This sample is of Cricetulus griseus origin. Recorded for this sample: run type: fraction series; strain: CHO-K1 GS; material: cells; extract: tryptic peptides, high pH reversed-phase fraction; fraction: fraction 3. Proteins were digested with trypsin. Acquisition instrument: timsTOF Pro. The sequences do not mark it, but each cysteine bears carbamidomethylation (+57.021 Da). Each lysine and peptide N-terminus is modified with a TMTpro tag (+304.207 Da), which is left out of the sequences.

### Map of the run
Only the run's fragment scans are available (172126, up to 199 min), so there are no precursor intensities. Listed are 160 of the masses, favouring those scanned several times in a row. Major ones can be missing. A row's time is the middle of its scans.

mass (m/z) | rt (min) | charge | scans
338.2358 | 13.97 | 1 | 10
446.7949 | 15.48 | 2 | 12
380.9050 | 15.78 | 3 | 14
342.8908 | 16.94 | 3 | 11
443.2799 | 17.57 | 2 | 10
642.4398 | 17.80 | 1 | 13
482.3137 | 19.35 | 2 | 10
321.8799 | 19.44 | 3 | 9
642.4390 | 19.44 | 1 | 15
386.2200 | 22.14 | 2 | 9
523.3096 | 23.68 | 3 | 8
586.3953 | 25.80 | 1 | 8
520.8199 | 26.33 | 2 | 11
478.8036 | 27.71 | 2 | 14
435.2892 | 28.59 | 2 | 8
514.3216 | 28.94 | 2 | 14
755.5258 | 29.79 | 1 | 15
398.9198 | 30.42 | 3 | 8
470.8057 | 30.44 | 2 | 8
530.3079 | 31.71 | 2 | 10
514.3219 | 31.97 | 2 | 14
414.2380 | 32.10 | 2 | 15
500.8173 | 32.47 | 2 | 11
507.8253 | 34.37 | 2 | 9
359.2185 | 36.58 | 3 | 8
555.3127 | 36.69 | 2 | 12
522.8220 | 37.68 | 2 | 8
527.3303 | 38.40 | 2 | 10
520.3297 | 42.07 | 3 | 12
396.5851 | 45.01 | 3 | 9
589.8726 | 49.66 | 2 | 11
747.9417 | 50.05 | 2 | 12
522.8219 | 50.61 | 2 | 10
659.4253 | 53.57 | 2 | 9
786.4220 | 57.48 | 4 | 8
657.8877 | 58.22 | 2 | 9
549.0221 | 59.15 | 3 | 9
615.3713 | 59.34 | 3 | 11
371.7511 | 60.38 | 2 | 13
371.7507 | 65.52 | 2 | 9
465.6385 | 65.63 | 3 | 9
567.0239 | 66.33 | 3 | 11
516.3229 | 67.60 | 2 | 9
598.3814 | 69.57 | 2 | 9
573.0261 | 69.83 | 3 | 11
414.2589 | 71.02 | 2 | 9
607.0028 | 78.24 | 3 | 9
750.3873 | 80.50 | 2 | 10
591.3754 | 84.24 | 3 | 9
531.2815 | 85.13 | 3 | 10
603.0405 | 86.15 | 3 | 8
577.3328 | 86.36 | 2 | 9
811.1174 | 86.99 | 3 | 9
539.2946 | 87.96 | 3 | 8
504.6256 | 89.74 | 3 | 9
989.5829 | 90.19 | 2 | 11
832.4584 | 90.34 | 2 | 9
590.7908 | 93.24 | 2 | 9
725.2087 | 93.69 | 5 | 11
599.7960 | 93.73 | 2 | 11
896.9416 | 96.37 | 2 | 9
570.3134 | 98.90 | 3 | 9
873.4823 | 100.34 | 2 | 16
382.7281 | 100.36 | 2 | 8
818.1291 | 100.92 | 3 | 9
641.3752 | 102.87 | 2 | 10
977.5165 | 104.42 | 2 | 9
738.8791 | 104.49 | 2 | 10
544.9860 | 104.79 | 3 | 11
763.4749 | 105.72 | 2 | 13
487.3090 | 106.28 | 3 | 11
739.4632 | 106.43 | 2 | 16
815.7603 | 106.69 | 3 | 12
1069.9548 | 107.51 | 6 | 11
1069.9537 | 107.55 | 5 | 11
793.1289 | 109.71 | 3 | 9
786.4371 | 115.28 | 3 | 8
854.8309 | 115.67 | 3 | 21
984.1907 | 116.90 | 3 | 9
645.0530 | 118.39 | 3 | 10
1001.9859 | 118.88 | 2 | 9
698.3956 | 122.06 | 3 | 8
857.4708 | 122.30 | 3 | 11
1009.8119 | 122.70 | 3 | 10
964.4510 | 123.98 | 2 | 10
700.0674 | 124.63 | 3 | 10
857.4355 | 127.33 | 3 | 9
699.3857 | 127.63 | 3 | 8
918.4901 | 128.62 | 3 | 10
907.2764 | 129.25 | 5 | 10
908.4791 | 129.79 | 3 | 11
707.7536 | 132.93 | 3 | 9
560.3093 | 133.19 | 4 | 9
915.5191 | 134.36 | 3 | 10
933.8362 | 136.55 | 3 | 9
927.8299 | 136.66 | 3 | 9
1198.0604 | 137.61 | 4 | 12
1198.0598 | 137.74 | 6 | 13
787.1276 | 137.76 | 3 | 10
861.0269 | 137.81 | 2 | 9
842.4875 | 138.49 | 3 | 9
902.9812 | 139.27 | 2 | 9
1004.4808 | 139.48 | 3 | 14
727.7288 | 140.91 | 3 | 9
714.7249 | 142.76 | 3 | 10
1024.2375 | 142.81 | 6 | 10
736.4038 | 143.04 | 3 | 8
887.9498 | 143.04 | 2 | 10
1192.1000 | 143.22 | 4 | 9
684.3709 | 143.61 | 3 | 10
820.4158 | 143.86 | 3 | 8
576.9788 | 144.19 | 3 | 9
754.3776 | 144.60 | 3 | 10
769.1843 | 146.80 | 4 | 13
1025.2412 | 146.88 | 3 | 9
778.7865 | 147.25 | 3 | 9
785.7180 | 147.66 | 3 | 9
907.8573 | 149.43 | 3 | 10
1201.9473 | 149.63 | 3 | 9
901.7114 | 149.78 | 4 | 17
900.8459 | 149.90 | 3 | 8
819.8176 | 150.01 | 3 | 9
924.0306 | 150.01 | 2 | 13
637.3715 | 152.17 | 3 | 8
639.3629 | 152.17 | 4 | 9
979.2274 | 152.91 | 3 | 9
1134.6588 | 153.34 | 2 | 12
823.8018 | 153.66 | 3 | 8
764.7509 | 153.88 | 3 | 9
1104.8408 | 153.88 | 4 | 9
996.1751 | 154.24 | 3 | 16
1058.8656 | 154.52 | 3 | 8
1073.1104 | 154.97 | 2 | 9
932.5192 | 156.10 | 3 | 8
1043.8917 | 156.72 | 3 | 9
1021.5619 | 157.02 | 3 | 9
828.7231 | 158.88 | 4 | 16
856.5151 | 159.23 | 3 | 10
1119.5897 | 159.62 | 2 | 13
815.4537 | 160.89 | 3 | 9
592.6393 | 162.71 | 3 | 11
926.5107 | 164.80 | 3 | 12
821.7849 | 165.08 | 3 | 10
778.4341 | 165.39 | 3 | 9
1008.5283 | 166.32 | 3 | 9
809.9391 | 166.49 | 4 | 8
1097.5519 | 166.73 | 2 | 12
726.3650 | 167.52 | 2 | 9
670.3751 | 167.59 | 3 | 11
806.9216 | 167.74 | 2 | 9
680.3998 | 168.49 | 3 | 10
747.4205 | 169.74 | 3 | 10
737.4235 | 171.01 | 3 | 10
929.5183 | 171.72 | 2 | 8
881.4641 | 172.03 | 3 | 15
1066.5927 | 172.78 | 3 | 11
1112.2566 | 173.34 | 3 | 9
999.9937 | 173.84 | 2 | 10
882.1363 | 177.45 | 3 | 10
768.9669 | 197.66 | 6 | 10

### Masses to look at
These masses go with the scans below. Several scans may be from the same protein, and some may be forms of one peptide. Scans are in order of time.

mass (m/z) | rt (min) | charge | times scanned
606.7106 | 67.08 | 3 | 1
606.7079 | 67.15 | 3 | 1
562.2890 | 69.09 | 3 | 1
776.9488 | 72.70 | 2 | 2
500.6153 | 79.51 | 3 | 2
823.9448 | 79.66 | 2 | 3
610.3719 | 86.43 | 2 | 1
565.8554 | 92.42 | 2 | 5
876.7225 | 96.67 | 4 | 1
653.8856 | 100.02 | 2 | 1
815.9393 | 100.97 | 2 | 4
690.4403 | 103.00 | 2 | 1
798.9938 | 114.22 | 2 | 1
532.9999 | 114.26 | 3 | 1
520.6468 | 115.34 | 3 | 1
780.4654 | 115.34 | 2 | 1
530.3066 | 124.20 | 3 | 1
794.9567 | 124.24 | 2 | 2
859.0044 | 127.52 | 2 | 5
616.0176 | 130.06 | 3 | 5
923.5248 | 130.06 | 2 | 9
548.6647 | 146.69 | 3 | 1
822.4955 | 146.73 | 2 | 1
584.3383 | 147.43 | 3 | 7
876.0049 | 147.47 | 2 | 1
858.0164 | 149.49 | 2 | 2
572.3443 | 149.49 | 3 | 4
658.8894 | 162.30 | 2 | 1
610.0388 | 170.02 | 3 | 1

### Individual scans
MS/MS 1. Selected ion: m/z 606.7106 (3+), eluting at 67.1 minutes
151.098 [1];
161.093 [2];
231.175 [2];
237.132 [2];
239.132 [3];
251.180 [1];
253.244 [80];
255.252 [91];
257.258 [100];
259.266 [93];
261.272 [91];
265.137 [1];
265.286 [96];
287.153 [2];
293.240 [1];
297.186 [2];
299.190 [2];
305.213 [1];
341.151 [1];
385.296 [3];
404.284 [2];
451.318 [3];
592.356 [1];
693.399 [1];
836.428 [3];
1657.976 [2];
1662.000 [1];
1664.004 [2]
Peptide call: VTSEDKVK
Certainty: good, 90%
Peak assignments: 451.318: y1; 404.284: b1; 592.356: b3; 836.428: b5; 305.213: intact tag

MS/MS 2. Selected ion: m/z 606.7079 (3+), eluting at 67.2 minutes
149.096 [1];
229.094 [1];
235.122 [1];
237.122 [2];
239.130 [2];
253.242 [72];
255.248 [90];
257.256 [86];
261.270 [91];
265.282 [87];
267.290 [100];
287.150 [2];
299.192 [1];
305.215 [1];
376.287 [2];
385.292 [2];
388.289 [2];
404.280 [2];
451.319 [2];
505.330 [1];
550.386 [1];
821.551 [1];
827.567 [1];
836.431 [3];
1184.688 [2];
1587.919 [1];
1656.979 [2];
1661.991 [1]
Same precursor as scan 1 and at about the same time. Recurring here: that scan's b1, b5 and y1.
Peptide call: VTSEDKVK
Certainty: good, 90%
Peak assignments: 451.319: y1; 550.386: y2; 404.280: b1; 505.330: b2; 836.431: b5; 376.287: a1; 305.215: intact tag

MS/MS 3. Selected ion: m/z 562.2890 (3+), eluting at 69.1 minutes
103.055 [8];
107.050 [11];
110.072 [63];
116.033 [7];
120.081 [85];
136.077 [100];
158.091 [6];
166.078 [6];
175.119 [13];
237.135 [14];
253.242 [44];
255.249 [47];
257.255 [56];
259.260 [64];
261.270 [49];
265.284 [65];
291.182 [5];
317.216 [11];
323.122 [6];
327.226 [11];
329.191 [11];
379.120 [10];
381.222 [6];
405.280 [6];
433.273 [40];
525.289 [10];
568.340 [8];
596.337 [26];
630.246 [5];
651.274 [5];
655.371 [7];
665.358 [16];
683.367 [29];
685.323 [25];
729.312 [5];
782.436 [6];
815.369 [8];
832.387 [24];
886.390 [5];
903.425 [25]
Peptide call: QYSVAFCNHVR
Certainty: firm, 99%
Peak assignments: 175.119: y1; 525.289: y4; 685.323: y5; 832.387: y6; 903.425: y7; 433.273: b1; 596.337: b2; 683.367: b3; 782.436: b4; 158.091: y1-NH3; 815.369: y6-NH3; 886.390: y7-NH3; 665.358: b3-H2O; 405.280: a1; 568.340: a2; 655.371: a3; 237.135: HV internal; 110.072: Imm-H; 120.081: Imm-F; 136.077: Imm-Y

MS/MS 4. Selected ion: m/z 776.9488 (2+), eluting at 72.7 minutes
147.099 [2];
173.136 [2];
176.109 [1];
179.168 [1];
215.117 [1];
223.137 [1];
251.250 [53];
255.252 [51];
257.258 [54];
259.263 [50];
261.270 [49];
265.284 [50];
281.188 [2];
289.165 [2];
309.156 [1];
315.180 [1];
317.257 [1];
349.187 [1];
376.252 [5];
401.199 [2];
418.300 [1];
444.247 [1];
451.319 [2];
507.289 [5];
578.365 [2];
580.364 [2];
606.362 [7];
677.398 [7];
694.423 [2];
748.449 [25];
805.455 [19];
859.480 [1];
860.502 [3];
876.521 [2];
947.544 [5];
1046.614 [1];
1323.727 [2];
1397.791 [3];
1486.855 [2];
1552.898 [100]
Peptide call: AMVAQPAEK
Certainty: firm, 99%
Peak assignments: 451.319: y1; 580.364: y2; 748.449: y4; 876.521: y5; 947.544: y6; 1046.614: y7; 376.252: b1; 507.289: b2; 606.362: b3; 677.398: b4; 805.455: b5; 859.480: y5-NH3; 578.365: a3; 1552.898: prec

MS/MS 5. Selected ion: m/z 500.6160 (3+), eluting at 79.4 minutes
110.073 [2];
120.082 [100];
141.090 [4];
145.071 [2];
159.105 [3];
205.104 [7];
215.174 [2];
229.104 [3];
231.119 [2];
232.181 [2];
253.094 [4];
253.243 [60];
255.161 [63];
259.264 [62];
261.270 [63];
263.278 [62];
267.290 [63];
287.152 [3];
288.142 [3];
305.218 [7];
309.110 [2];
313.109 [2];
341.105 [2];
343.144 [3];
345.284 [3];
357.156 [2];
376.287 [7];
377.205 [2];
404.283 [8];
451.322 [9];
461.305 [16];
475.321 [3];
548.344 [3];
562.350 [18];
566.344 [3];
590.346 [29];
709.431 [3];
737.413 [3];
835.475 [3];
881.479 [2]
Peptide call: VGEFSGAN[-17.0265]K
Certainty: fair, 75%
Also possible: none of these (speculative, 25%)
Peak assignments: 451.322: y1; 548.344: y2; 404.283: b1; 461.305: b2; 590.346: b3; 737.413: b4; 881.479: b6; 376.287: a1; 562.350: a3; 120.082: Imm-F

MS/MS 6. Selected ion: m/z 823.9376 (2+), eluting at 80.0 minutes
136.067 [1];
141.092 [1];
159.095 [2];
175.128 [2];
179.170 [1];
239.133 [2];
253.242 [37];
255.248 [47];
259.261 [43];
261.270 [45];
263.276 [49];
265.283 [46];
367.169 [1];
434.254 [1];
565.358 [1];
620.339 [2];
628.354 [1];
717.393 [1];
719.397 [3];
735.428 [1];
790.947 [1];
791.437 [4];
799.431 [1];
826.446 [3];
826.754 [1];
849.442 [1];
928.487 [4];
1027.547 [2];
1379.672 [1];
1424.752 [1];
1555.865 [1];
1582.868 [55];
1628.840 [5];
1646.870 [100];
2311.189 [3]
Peptide call: EWVESM[+15.9949]GGK
Certainty: good, 90%
Peak assignments: 565.358: y3; 799.431: y5; 928.487: y6; 1027.547: y7; 434.254: b1; 620.339: b2; 719.397: b3; 735.428: y5-CH4SO; 1646.870: prec

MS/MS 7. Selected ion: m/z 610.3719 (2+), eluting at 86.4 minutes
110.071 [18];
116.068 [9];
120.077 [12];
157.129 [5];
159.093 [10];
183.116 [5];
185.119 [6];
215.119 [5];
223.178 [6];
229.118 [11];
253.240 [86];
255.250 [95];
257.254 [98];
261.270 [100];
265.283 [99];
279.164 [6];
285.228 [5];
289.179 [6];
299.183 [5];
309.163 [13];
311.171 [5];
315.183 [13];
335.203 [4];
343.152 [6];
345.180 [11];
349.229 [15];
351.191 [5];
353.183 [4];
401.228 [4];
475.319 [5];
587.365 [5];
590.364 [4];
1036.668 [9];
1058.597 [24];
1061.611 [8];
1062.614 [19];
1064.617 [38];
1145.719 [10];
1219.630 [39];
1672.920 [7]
Peptide call: GLLATEVGR
Certainty: tentative, 60%
Also possible: none of these (tentative, 40%)
Peak assignments: 475.319: b2

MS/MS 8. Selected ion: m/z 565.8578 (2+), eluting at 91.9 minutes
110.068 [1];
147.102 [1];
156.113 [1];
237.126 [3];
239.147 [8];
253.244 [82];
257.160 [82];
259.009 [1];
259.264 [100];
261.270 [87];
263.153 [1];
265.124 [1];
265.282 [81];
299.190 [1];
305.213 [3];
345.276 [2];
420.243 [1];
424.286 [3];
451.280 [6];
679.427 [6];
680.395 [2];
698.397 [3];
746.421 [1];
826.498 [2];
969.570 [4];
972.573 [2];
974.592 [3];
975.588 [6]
Peptide call: no peptide assigned

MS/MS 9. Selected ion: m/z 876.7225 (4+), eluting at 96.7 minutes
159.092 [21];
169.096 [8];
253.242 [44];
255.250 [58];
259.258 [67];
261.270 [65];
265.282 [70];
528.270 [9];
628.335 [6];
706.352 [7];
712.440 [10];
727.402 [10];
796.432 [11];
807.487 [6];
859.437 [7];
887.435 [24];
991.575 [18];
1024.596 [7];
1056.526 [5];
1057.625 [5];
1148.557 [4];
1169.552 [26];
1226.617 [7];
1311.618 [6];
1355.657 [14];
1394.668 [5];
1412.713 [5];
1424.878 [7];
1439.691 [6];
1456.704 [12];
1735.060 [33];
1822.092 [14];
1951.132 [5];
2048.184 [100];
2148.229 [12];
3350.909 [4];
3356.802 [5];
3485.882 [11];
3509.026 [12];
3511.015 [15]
Peptide call: HGEVCPANWTPESPTIKPSPTASK
Certainty: firm, 99%
Peak assignments: 807.487: y5; 991.575: y7; 712.440: y8^2; 1735.060: y11; 1822.092: y12; 1951.132: y13; 2048.184: y14; 1024.596: y14^2; 628.335: b3; 727.402: b4; 887.435: b5; 528.270: b7^2; 1355.657: b9; 1456.704: b10; 859.437: a5; 169.096: PA internal; 159.092: Imm-W

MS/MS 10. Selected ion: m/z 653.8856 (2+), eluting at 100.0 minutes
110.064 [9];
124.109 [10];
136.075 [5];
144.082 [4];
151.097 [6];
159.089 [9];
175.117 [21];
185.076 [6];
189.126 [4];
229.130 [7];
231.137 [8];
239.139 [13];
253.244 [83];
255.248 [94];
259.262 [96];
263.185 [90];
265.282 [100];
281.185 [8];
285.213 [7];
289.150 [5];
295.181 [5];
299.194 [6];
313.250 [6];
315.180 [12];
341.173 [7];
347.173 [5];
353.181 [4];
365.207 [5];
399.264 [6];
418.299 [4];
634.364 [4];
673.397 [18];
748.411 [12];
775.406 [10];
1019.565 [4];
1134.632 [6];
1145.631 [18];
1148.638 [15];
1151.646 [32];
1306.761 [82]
Peptide call: LTDNLSALR
Certainty: good, 90%
Peak assignments: 175.117: y1; 673.397: y6; 418.299: b1; 634.364: b3; 748.411: b4; 1019.565: b7; 1306.761: prec

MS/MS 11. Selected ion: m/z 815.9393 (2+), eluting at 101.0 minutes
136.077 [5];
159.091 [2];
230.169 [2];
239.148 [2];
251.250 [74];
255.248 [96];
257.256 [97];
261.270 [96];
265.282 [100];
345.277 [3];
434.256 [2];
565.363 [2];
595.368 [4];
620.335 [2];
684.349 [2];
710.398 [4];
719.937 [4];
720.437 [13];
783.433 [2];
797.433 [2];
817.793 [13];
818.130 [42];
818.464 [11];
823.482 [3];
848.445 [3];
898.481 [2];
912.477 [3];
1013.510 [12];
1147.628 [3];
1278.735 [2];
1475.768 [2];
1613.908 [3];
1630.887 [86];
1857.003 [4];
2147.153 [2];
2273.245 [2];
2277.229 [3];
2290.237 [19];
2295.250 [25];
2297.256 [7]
Against scan 6, the neutral mass is about 16.00 Da lighter. The peaks in common include that scan's b1, b2 and y3. Moved by the same mass: that scan's y5 to 783.433, y6 to 912.477.
Peptide call: EWVESMGGK
Certainty: good, 90%
Peak assignments: 565.363: y3; 783.433: y5; 912.477: y6; 434.256: b1; 620.335: b2; 848.445: b4; 159.091: Imm-W

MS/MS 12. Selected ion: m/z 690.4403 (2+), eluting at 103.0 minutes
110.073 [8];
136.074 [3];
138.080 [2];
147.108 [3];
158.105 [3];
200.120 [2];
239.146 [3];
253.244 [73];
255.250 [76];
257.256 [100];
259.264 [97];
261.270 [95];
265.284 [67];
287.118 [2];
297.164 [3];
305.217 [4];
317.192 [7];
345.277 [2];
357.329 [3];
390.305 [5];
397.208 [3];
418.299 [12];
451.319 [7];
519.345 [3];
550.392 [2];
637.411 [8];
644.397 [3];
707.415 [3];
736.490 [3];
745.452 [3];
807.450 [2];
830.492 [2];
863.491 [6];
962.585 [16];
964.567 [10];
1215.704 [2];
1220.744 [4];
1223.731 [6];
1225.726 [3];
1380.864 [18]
Peptide call: LPLDSVK
Certainty: good, 90%
Peak assignments: 451.319: y1; 550.392: y2; 637.411: y3; 962.585: y6; 418.299: b1; 830.492: b5; 390.305: a1; 305.217: intact tag

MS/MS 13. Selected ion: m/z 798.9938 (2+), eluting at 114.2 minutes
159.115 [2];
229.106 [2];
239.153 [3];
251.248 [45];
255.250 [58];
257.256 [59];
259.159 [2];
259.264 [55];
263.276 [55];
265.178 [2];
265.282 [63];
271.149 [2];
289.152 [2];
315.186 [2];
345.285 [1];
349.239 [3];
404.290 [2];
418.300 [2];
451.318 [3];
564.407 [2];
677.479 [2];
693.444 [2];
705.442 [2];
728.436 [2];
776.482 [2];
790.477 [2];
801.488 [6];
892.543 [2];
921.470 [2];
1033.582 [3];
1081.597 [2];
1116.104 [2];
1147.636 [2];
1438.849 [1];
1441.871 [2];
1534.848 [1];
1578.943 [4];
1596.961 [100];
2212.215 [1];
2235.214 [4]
Peptide call: LTSVAQELK
Certainty: good, 90%
Peak assignments: 451.318: y1; 564.407: y2; 693.444: y3; 892.543: y5; 418.300: b1; 705.442: b4; 776.482: b5; 1033.582: b7; 790.477: prec-NH3^2

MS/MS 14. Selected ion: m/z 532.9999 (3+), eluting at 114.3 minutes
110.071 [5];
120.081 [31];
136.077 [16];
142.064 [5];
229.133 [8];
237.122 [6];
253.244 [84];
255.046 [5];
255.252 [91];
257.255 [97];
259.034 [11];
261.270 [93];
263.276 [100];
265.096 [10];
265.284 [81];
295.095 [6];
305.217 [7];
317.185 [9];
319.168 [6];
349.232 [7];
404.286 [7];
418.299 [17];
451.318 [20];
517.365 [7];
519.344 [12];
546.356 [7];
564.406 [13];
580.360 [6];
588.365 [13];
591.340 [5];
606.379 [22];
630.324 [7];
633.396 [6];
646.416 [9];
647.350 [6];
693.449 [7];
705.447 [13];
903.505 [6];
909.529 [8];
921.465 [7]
The same neutral mass as scan 13, in a different charge state and at about the same time. Recurring here: scan 13's b1, b4, y1, y2 and y3.
Peptide call: LTSVAQELK
Certainty: good, 90%
Peak assignments: 451.318: y1; 564.406: y2; 693.449: y3; 418.299: b1; 519.344: b2; 606.379: b3; 705.447: b4; 588.365: b3-H2O; 305.217: intact tag

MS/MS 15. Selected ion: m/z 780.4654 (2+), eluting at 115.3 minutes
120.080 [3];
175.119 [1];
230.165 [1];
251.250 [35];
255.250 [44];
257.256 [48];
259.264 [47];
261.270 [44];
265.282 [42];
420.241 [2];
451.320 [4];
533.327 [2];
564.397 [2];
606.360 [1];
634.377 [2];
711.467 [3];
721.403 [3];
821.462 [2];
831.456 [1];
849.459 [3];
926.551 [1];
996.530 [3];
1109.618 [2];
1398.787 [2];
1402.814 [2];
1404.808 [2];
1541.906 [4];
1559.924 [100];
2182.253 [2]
Peptide call: DLTSQFLK
Certainty: good, 90%
Peak assignments: 451.320: y1; 564.397: y2; 711.467: y3; 926.551: y5; 420.241: b1; 533.327: b2; 634.377: b3; 721.403: b4; 849.459: b5; 996.530: b6; 1109.618: b7; 831.456: b5-H2O; 821.462: a5; 1559.924: prec; 120.080: Imm-F

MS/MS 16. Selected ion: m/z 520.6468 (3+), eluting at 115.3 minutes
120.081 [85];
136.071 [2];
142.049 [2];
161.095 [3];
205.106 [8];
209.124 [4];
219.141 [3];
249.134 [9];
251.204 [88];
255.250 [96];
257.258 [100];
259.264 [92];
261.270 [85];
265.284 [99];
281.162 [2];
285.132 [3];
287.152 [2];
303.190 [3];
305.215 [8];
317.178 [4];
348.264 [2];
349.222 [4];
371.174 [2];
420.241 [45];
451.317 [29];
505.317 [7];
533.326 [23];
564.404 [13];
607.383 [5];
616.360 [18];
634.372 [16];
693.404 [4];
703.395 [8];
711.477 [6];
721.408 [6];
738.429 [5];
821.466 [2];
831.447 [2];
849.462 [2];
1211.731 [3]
The same neutral mass as scan 15, at another charge and at about the same time. The peaks in common include that scan's b1, b2, b3, b4, b5, y1, y2 and y3.
Peptide call: DLTSQFLK
Certainty: firm, 99%
Peak assignments: 451.317: y1; 564.404: y2; 711.477: y3; 420.241: b1; 533.326: b2; 634.372: b3; 721.408: b4; 849.462: b5; 616.360: b3-H2O; 703.395: b4-H2O; 831.447: b5-H2O; 821.466: a5; 120.081: Imm-F; 305.215: intact tag

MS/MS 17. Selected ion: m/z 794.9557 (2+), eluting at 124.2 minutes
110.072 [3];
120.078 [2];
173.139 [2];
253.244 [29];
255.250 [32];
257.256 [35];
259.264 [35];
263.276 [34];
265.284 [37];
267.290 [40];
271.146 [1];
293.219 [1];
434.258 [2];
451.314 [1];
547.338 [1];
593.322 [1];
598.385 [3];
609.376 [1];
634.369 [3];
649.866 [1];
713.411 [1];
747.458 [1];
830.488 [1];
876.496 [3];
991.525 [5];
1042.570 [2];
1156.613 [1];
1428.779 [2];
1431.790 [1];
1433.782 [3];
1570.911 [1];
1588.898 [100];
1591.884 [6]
Peptide call: ELSLEDFK
Certainty: good, 90%
Peak assignments: 451.314: y1; 598.385: y2; 713.411: y3; 1042.570: y6; 434.258: b1; 547.338: b2; 634.369: b3; 747.458: b4; 876.496: b5; 991.525: b6; 1588.898: prec; 120.078: Imm-F

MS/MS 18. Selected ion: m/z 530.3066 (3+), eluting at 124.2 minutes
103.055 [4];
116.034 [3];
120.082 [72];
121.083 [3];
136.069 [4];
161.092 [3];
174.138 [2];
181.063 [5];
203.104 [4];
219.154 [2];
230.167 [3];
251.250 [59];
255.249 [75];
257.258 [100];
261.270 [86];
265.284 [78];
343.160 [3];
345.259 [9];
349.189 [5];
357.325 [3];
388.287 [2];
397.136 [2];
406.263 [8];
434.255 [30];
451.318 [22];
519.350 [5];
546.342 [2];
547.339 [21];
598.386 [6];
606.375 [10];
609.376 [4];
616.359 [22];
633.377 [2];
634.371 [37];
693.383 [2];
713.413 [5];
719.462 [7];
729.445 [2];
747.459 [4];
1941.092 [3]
Same neutral mass as scan 17, at another charge and at about the same time. Recurring here: that scan's b1, b2, b3, b4, y1, y2 and y3.
Peptide call: ELSLEDFK
Certainty: firm, 99%
Peak assignments: 451.318: y1; 598.386: y2; 713.413: y3; 434.255: b1; 547.339: b2; 634.371: b3; 747.459: b4; 616.359: b3-H2O; 729.445: b4-H2O; 406.263: a1; 606.375: a3; 719.462: a4; 120.082: Imm-F

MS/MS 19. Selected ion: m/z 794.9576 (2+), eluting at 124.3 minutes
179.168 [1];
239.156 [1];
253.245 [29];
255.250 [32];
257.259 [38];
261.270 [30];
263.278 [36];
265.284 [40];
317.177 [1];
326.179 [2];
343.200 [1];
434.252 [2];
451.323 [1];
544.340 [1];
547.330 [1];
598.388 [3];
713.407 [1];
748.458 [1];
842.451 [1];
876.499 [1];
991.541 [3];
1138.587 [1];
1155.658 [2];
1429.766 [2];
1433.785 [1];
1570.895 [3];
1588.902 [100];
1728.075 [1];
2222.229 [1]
Same neutral mass as scan 18, at another charge and at about the same time. Shared peaks include that scan's b1, y1, y2 and y3.
Peptide call: ELSLEDFK
Certainty: good, 90%
Peak assignments: 451.323: y1; 598.388: y2; 713.407: y3; 842.451: y4; 1155.658: y7; 434.252: b1; 876.499: b5; 991.541: b6; 1138.587: b7; 1588.902: prec

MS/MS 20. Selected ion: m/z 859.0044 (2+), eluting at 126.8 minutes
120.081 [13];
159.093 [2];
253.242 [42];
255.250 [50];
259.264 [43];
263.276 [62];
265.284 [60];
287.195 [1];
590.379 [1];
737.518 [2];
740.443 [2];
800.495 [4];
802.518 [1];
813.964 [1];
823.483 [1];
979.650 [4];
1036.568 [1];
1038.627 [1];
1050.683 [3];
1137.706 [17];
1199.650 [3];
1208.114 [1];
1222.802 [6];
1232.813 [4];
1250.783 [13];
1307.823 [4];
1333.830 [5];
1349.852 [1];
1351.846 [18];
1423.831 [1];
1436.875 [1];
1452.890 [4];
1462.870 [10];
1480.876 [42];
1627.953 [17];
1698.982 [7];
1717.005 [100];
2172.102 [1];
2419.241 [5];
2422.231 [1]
Peptide call: KLEASITEFA
Certainty: firm, 99%
Peak assignments: 737.518: b1; 979.650: b3; 1050.683: b4; 1137.706: b5; 1250.783: b6; 1351.846: b7; 1480.876: b8; 1627.953: b9; 1333.830: b7-H2O; 1462.870: b8-H2O; 1222.802: a6; 1452.890: a8; 1717.005: prec; 120.081: Imm-F

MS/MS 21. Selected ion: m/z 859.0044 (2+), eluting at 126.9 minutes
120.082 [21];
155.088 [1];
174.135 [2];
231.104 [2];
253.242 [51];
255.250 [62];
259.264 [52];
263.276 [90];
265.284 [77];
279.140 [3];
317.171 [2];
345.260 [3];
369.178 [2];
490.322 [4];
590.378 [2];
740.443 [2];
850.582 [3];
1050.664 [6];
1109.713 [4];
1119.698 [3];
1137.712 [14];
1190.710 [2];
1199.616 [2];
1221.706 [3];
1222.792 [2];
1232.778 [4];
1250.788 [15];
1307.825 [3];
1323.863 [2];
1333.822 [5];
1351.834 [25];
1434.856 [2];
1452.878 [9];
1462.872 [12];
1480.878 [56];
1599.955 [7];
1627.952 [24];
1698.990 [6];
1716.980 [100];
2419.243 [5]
The same precursor as scan 20 and at about the same time. The peaks in common include scan 20's b4, b5, b6, b7, b8 and b9.
Peptide call: KLEASITEFA
Certainty: firm, 99%
Peak assignments: 850.582: b2; 1050.664: b4; 1137.712: b5; 1250.788: b6; 1351.834: b7; 1480.878: b8; 1627.952: b9; 1119.698: b5-H2O; 1232.778: b6-H2O; 1333.822: b7-H2O; 1462.872: b8-H2O; 1109.713: a5; 1222.792: a6; 1452.878: a8; 1599.955: a9; 120.082: Imm-F

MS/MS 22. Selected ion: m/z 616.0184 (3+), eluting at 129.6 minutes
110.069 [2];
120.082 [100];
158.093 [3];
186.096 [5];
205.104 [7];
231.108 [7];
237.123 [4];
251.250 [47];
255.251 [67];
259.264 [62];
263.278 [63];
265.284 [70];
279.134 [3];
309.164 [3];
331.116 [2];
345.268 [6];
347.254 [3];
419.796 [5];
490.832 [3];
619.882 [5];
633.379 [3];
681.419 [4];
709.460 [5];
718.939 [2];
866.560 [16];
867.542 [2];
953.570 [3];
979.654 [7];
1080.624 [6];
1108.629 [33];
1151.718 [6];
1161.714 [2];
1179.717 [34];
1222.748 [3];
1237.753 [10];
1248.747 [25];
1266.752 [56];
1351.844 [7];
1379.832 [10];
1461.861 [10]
Compared with scan 20, the neutral mass is about 129.04 Da heavier. Shifted by that mass: scan 20's b1 to 866.560 (b2 here), b4 to 1179.717 (b5 here), b5 to 1266.752 (b6 here), b6 to 1379.832 (b7 here).
Peptide call: EKLEASITEFA
Certainty: firm, 99%
Peak assignments: 237.123: y2; 866.560: b2; 979.654: b3; 1179.717: b5; 1266.752: b6; 1379.832: b7; 1161.714: b5-H2O; 1248.747: b6-H2O; 681.419: b7-H2O^2; 1151.718: a5; 1351.844: a7; 120.082: Imm-F

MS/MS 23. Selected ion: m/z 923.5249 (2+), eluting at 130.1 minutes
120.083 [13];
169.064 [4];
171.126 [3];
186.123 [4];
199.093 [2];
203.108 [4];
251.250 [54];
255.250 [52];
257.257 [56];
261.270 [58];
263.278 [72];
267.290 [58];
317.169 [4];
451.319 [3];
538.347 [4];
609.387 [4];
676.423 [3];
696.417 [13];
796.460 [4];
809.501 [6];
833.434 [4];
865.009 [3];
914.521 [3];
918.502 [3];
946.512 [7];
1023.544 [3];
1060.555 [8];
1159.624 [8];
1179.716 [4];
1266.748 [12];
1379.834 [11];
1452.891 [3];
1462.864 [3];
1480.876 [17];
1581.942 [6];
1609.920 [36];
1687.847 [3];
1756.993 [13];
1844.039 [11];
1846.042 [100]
The same neutral mass as scan 22, at another charge and at about the same time. Recurring here: that scan's b5, b6 and b7.
Peptide call: EKLEASITEFA
Certainty: firm, 99%
Peak assignments: 1179.716: b5; 1266.748: b6; 1379.834: b7; 1480.876: b8; 1609.920: b9; 1756.993: b10; 1462.864: b8-H2O; 796.460: b9-H2O^2; 1452.891: a8; 914.521: prec-H2O^2; 1846.042: prec
Likely also present: LGEDNINVVEGNEQFISASK (3+), giving 451.319: y1; 538.347: y2; 609.387: y3; 696.417: y4; 809.501: y5; 946.512: b6; 1060.555: b7; 1159.624: b8; 1687.847: b13

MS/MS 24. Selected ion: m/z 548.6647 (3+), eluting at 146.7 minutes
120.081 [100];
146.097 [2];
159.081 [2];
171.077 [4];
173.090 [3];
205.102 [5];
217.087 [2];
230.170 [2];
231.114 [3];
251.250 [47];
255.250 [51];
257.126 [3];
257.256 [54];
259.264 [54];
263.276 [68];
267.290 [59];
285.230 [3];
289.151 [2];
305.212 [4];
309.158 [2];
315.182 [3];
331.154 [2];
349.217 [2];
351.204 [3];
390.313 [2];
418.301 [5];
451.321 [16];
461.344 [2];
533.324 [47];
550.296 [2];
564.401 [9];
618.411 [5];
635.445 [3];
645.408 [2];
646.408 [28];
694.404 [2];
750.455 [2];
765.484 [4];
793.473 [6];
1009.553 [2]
Peptide call: IDLFTDAIK
Certainty: firm, 99%
Peak assignments: 451.321: y1; 564.401: y2; 635.445: y3; 750.455: y4; 418.301: b1; 533.324: b2; 646.408: b3; 793.473: b4; 1009.553: b6; 618.411: a3; 765.484: a4; 120.081: Imm-F; 305.212: intact tag

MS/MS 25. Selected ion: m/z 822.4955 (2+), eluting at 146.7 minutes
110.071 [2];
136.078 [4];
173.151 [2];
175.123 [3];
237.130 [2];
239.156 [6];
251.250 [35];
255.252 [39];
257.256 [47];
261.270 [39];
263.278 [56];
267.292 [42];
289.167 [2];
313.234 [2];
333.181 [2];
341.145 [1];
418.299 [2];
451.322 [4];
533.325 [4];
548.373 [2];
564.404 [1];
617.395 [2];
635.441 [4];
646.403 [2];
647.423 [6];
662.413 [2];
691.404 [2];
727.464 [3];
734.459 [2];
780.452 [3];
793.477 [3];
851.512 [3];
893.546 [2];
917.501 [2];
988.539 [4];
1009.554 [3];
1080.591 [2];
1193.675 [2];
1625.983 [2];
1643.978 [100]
Same neutral mass as scan 24, at another charge and at about the same time. Shared peaks include scan 24's b1, b2, b3, b4, b6, y1, y2 and y3.
Peptide call: IDLFTDAIK
Certainty: good, 90%
Peak assignments: 451.322: y1; 564.404: y2; 635.441: y3; 851.512: y5; 418.299: b1; 533.325: b2; 646.403: b3; 793.477: b4; 1009.554: b6; 1080.591: b7; 1193.675: b8; 1643.978: prec

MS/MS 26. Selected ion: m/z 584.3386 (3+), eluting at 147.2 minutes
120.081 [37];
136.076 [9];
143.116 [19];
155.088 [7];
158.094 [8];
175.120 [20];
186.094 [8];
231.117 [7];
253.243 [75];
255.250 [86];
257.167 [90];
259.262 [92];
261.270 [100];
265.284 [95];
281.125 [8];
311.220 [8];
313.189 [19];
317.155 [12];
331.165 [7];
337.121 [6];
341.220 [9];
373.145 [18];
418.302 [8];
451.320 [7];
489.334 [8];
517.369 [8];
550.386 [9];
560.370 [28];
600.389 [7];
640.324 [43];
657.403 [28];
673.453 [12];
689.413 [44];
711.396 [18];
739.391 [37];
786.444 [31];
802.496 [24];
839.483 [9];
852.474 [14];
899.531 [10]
Peptide call: DYGVLLEGAGIALR
Certainty: firm, 99%
Peak assignments: 175.120: y1; 600.389: y6; 657.403: y7; 786.444: y8; 899.531: y9; 640.324: b3; 739.391: b4; 852.474: b5; 158.094: y1-NH3; 711.396: a4; 136.076: Imm-Y

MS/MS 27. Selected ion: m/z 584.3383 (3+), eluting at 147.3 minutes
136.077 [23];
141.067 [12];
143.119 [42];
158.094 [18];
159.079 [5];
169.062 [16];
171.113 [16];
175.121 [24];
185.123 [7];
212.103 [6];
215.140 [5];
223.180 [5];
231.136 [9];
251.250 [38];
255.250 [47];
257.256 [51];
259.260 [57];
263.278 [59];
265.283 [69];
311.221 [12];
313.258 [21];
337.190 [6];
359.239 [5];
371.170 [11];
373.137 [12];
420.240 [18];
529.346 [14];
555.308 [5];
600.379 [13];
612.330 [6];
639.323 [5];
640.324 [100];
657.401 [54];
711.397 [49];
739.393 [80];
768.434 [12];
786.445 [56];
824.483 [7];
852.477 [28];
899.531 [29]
The same precursor as scan 26 and at about the same time. Recurring here: scan 26's b3, b4, b5, y1, y6, y7, y8 and y9.
Peptide call: DYGVLLEGAGIALR
Certainty: firm, 99%
Peak assignments: 175.121: y1; 359.239: y3; 529.346: y5; 600.379: y6; 657.401: y7; 786.445: y8; 899.531: y9; 420.240: b1; 640.324: b3; 739.393: b4; 852.477: b5; 158.094: y1-NH3; 768.434: y8-H2O; 555.308: a2; 612.330: a3; 711.397: a4; 824.483: a5; 143.119: GI-CO internal; 171.113: GI internal; 136.077: Imm-Y

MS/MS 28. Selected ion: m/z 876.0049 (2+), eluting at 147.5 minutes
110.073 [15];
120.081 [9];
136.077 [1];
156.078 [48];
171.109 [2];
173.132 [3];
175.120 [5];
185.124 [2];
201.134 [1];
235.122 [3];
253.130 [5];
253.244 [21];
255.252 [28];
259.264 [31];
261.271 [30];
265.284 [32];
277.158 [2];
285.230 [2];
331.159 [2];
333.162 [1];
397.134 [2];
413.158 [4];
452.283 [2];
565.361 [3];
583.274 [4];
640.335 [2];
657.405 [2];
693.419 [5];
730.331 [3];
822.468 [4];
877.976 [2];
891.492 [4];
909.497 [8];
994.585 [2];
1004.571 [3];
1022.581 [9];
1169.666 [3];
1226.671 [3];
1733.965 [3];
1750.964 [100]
The same neutral mass as scan 26, at another charge and at about the same time. The peaks in common include that scan's b3, y1 and y7.
Peptide call: DYGVLLEGAGIALR
Certainty: tentative, 60%
Also possible: none of these (tentative, 40%)
Peak assignments: 175.120: y1; 657.405: y7; 640.335: b3; 994.585: y10-H2O; 136.077: Imm-Y

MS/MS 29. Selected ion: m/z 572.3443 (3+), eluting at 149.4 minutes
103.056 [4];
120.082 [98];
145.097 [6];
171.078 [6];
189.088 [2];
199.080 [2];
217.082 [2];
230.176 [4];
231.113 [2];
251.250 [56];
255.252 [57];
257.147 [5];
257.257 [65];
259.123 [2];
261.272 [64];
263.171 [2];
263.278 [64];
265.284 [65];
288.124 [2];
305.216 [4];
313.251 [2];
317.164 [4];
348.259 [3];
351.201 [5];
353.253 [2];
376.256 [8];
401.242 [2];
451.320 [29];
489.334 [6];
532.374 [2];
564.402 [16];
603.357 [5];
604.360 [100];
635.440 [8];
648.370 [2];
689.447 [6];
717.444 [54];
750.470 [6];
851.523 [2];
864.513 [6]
Against scan 25, this peptide measures about 71.03 Da heavier. Shared peaks include that scan's y1, y2, y3 and y5. Shifted by that mass: that scan's b1 to 489.334 (b2 here), b2 to 604.360 (b3 here), b3 to 717.444 (b4 here), b4 to 864.513 (b5 here).
Peptide call: AIDLFTDAIK
Certainty: firm, 99%
Peak assignments: 451.320: y1; 564.402: y2; 635.440: y3; 750.470: y4; 851.523: y5; 376.256: b1; 489.334: b2; 604.360: b3; 717.444: b4; 864.513: b5; 348.259: a1; 689.447: a4; 189.088: TD-CO internal; 217.082: TD internal; 120.082: Imm-F; 305.216: intact tag

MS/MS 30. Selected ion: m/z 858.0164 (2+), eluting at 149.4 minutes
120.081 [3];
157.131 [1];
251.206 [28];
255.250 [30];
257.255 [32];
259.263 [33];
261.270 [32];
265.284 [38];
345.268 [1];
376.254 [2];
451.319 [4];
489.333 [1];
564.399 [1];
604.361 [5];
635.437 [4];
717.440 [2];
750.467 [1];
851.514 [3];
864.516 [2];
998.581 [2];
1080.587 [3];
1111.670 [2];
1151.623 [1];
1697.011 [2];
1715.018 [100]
The same neutral mass as scan 29, in a different charge state and at about the same time. Shared peaks include scan 29's b3, b4, b5, y1, y2, y3, y4 and y5.
Peptide call: AIDLFTDAIK
Certainty: good, 90%
Peak assignments: 451.319: y1; 564.399: y2; 635.437: y3; 750.467: y4; 851.514: y5; 998.581: y6; 1111.670: y7; 376.254: b1; 489.333: b2; 604.361: b3; 717.440: b4; 864.516: b5; 1080.587: b7; 1151.623: b8; 1715.018: prec; 120.081: Imm-F

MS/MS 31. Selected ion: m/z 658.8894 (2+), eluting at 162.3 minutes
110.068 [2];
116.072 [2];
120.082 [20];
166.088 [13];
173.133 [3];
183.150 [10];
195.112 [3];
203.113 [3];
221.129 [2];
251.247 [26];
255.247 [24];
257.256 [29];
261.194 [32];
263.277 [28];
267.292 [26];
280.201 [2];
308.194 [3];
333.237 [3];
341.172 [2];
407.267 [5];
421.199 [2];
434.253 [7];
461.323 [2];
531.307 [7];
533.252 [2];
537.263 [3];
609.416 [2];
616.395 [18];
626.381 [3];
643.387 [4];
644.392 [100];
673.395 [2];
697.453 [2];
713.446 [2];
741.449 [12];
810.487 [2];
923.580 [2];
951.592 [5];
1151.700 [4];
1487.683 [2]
Peptide call: EPLPPIVTF
Certainty: firm, 98%
Peak assignments: 166.088: y1; 673.395: y6; 434.253: b1; 531.307: b2; 644.392: b3; 741.449: b4; 951.592: b6; 1151.700: b8; 626.381: b3-H2O; 616.395: a3; 195.112: PP internal; 407.267: PPIV internal; 120.082: Imm-F

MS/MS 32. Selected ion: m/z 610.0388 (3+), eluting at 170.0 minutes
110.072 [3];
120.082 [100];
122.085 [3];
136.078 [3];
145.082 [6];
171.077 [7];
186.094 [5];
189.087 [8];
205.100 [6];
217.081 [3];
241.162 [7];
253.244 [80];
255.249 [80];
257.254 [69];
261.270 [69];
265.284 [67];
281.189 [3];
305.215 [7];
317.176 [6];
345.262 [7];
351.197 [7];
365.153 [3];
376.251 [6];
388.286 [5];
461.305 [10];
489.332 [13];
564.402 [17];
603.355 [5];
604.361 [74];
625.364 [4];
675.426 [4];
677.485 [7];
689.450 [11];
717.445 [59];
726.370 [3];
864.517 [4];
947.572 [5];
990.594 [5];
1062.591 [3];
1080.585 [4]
Against scan 30, this peptide measures about 113.08 Da heavier. The peaks in common include that scan's b1, b2, b3, b4, b5 and b7. Shifted by that mass: that scan's y1 to 564.402 (y2 here), y2 to 677.485 (y3 here).
Peptide call: AIDLFTDAIKL
Certainty: firm, 99%
Peak assignments: 564.402: y2; 677.485: y3; 376.251: b1; 489.332: b2; 604.361: b3; 717.445: b4; 864.517: b5; 1080.585: b7; 947.572: y6-NH3; 689.450: a4; 120.082: Imm-F; 305.215: intact tag

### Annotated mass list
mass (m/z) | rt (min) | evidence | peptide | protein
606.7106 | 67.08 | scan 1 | VTSEDKVK | St13
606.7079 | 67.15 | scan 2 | VTSEDKVK | St13
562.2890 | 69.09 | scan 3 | QYSVAFCNHVR | Niban1
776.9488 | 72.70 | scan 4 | AMVAQPAEK | Niban1
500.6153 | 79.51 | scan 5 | VGEFSGAN[-17.0265]K (uncertain) | Txn, if the peptide is right
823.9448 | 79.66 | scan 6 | EWVESM[+15.9949]GGK | St13
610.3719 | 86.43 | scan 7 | GLLATEVGR (uncertain) | Bicd2, if the peptide is right
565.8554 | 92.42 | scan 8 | unknown | -
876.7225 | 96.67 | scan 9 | HGEVCPANWTPESPTIKPSPTASK | Prdx3
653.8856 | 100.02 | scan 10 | LTDNLSALR | Bicd2
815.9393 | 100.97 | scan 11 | EWVESMGGK | St13
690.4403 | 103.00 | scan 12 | LPLDSVK | Niban1
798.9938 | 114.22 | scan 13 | LTSVAQELK | Bicd2
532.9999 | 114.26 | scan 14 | LTSVAQELK | Bicd2
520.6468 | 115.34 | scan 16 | DLTSQFLK | Niban1
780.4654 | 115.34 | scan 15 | DLTSQFLK | Niban1
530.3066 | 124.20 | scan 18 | ELSLEDFK | Prdx3
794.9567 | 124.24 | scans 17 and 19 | ELSLEDFK | Prdx3
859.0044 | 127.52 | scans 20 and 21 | KLEASITEFA | Txn
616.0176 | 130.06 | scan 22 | EKLEASITEFA | Txn
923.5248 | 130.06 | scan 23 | EKLEASITEFA | Txn
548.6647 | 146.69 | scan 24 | IDLFTDAIK | St13
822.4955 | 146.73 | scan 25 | IDLFTDAIK | St13
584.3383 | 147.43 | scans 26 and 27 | DYGVLLEGAGIALR | Prdx3
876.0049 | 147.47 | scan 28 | DYGVLLEGAGIALR (uncertain) | Prdx3, if the peptide is right
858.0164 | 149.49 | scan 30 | AIDLFTDAIK | St13
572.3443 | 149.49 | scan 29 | AIDLFTDAIK | St13
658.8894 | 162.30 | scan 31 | EPLPPIVTF | Notch2
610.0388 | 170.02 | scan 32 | AIDLFTDAIKL | St13

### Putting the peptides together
- Scans 1, 2, 6, 11, 24, 25, 29, 30 and 32: 5 peptides of Hsc70-interacting protein (St13, A0A8C2MK02). These scans cover residues 33-41, 49-56 and 132-142 of its 368 residues.
- Scans 3, 4, 12, 15 and 16: 4 peptides of Niban apoptosis regulator 1 (Niban1, G3H9S0). These scans cover residues 35-45, 53-60, 328-336 and 398-404 of its 930 residues.
- Scans 9, 17, 18, 19, 26 and 27: 3 peptides of Thioredoxin-dependent peroxide reductase, mitochondrial (Prdx3, G3H7R4). These scans cover residues 85-92, 172-185 and 226-249 of its 257 residues. Scan 28 may belong here too.
- Scans 10, 13 and 14: 2 peptides of Protein bicaudal D homolog 2 isoform X2 (Bicd2, A0A9J7FT12). These scans cover residues 142-150 and 392-400 of its 851 residues. Scan 7 may belong here too.
- Scans 20, 21, 22 and 23: 2 peptides of Thioredoxin (Txn, A0A8C2LND3). These scans cover residues 95-105 of its 105 residues. Scan 5 may belong here too.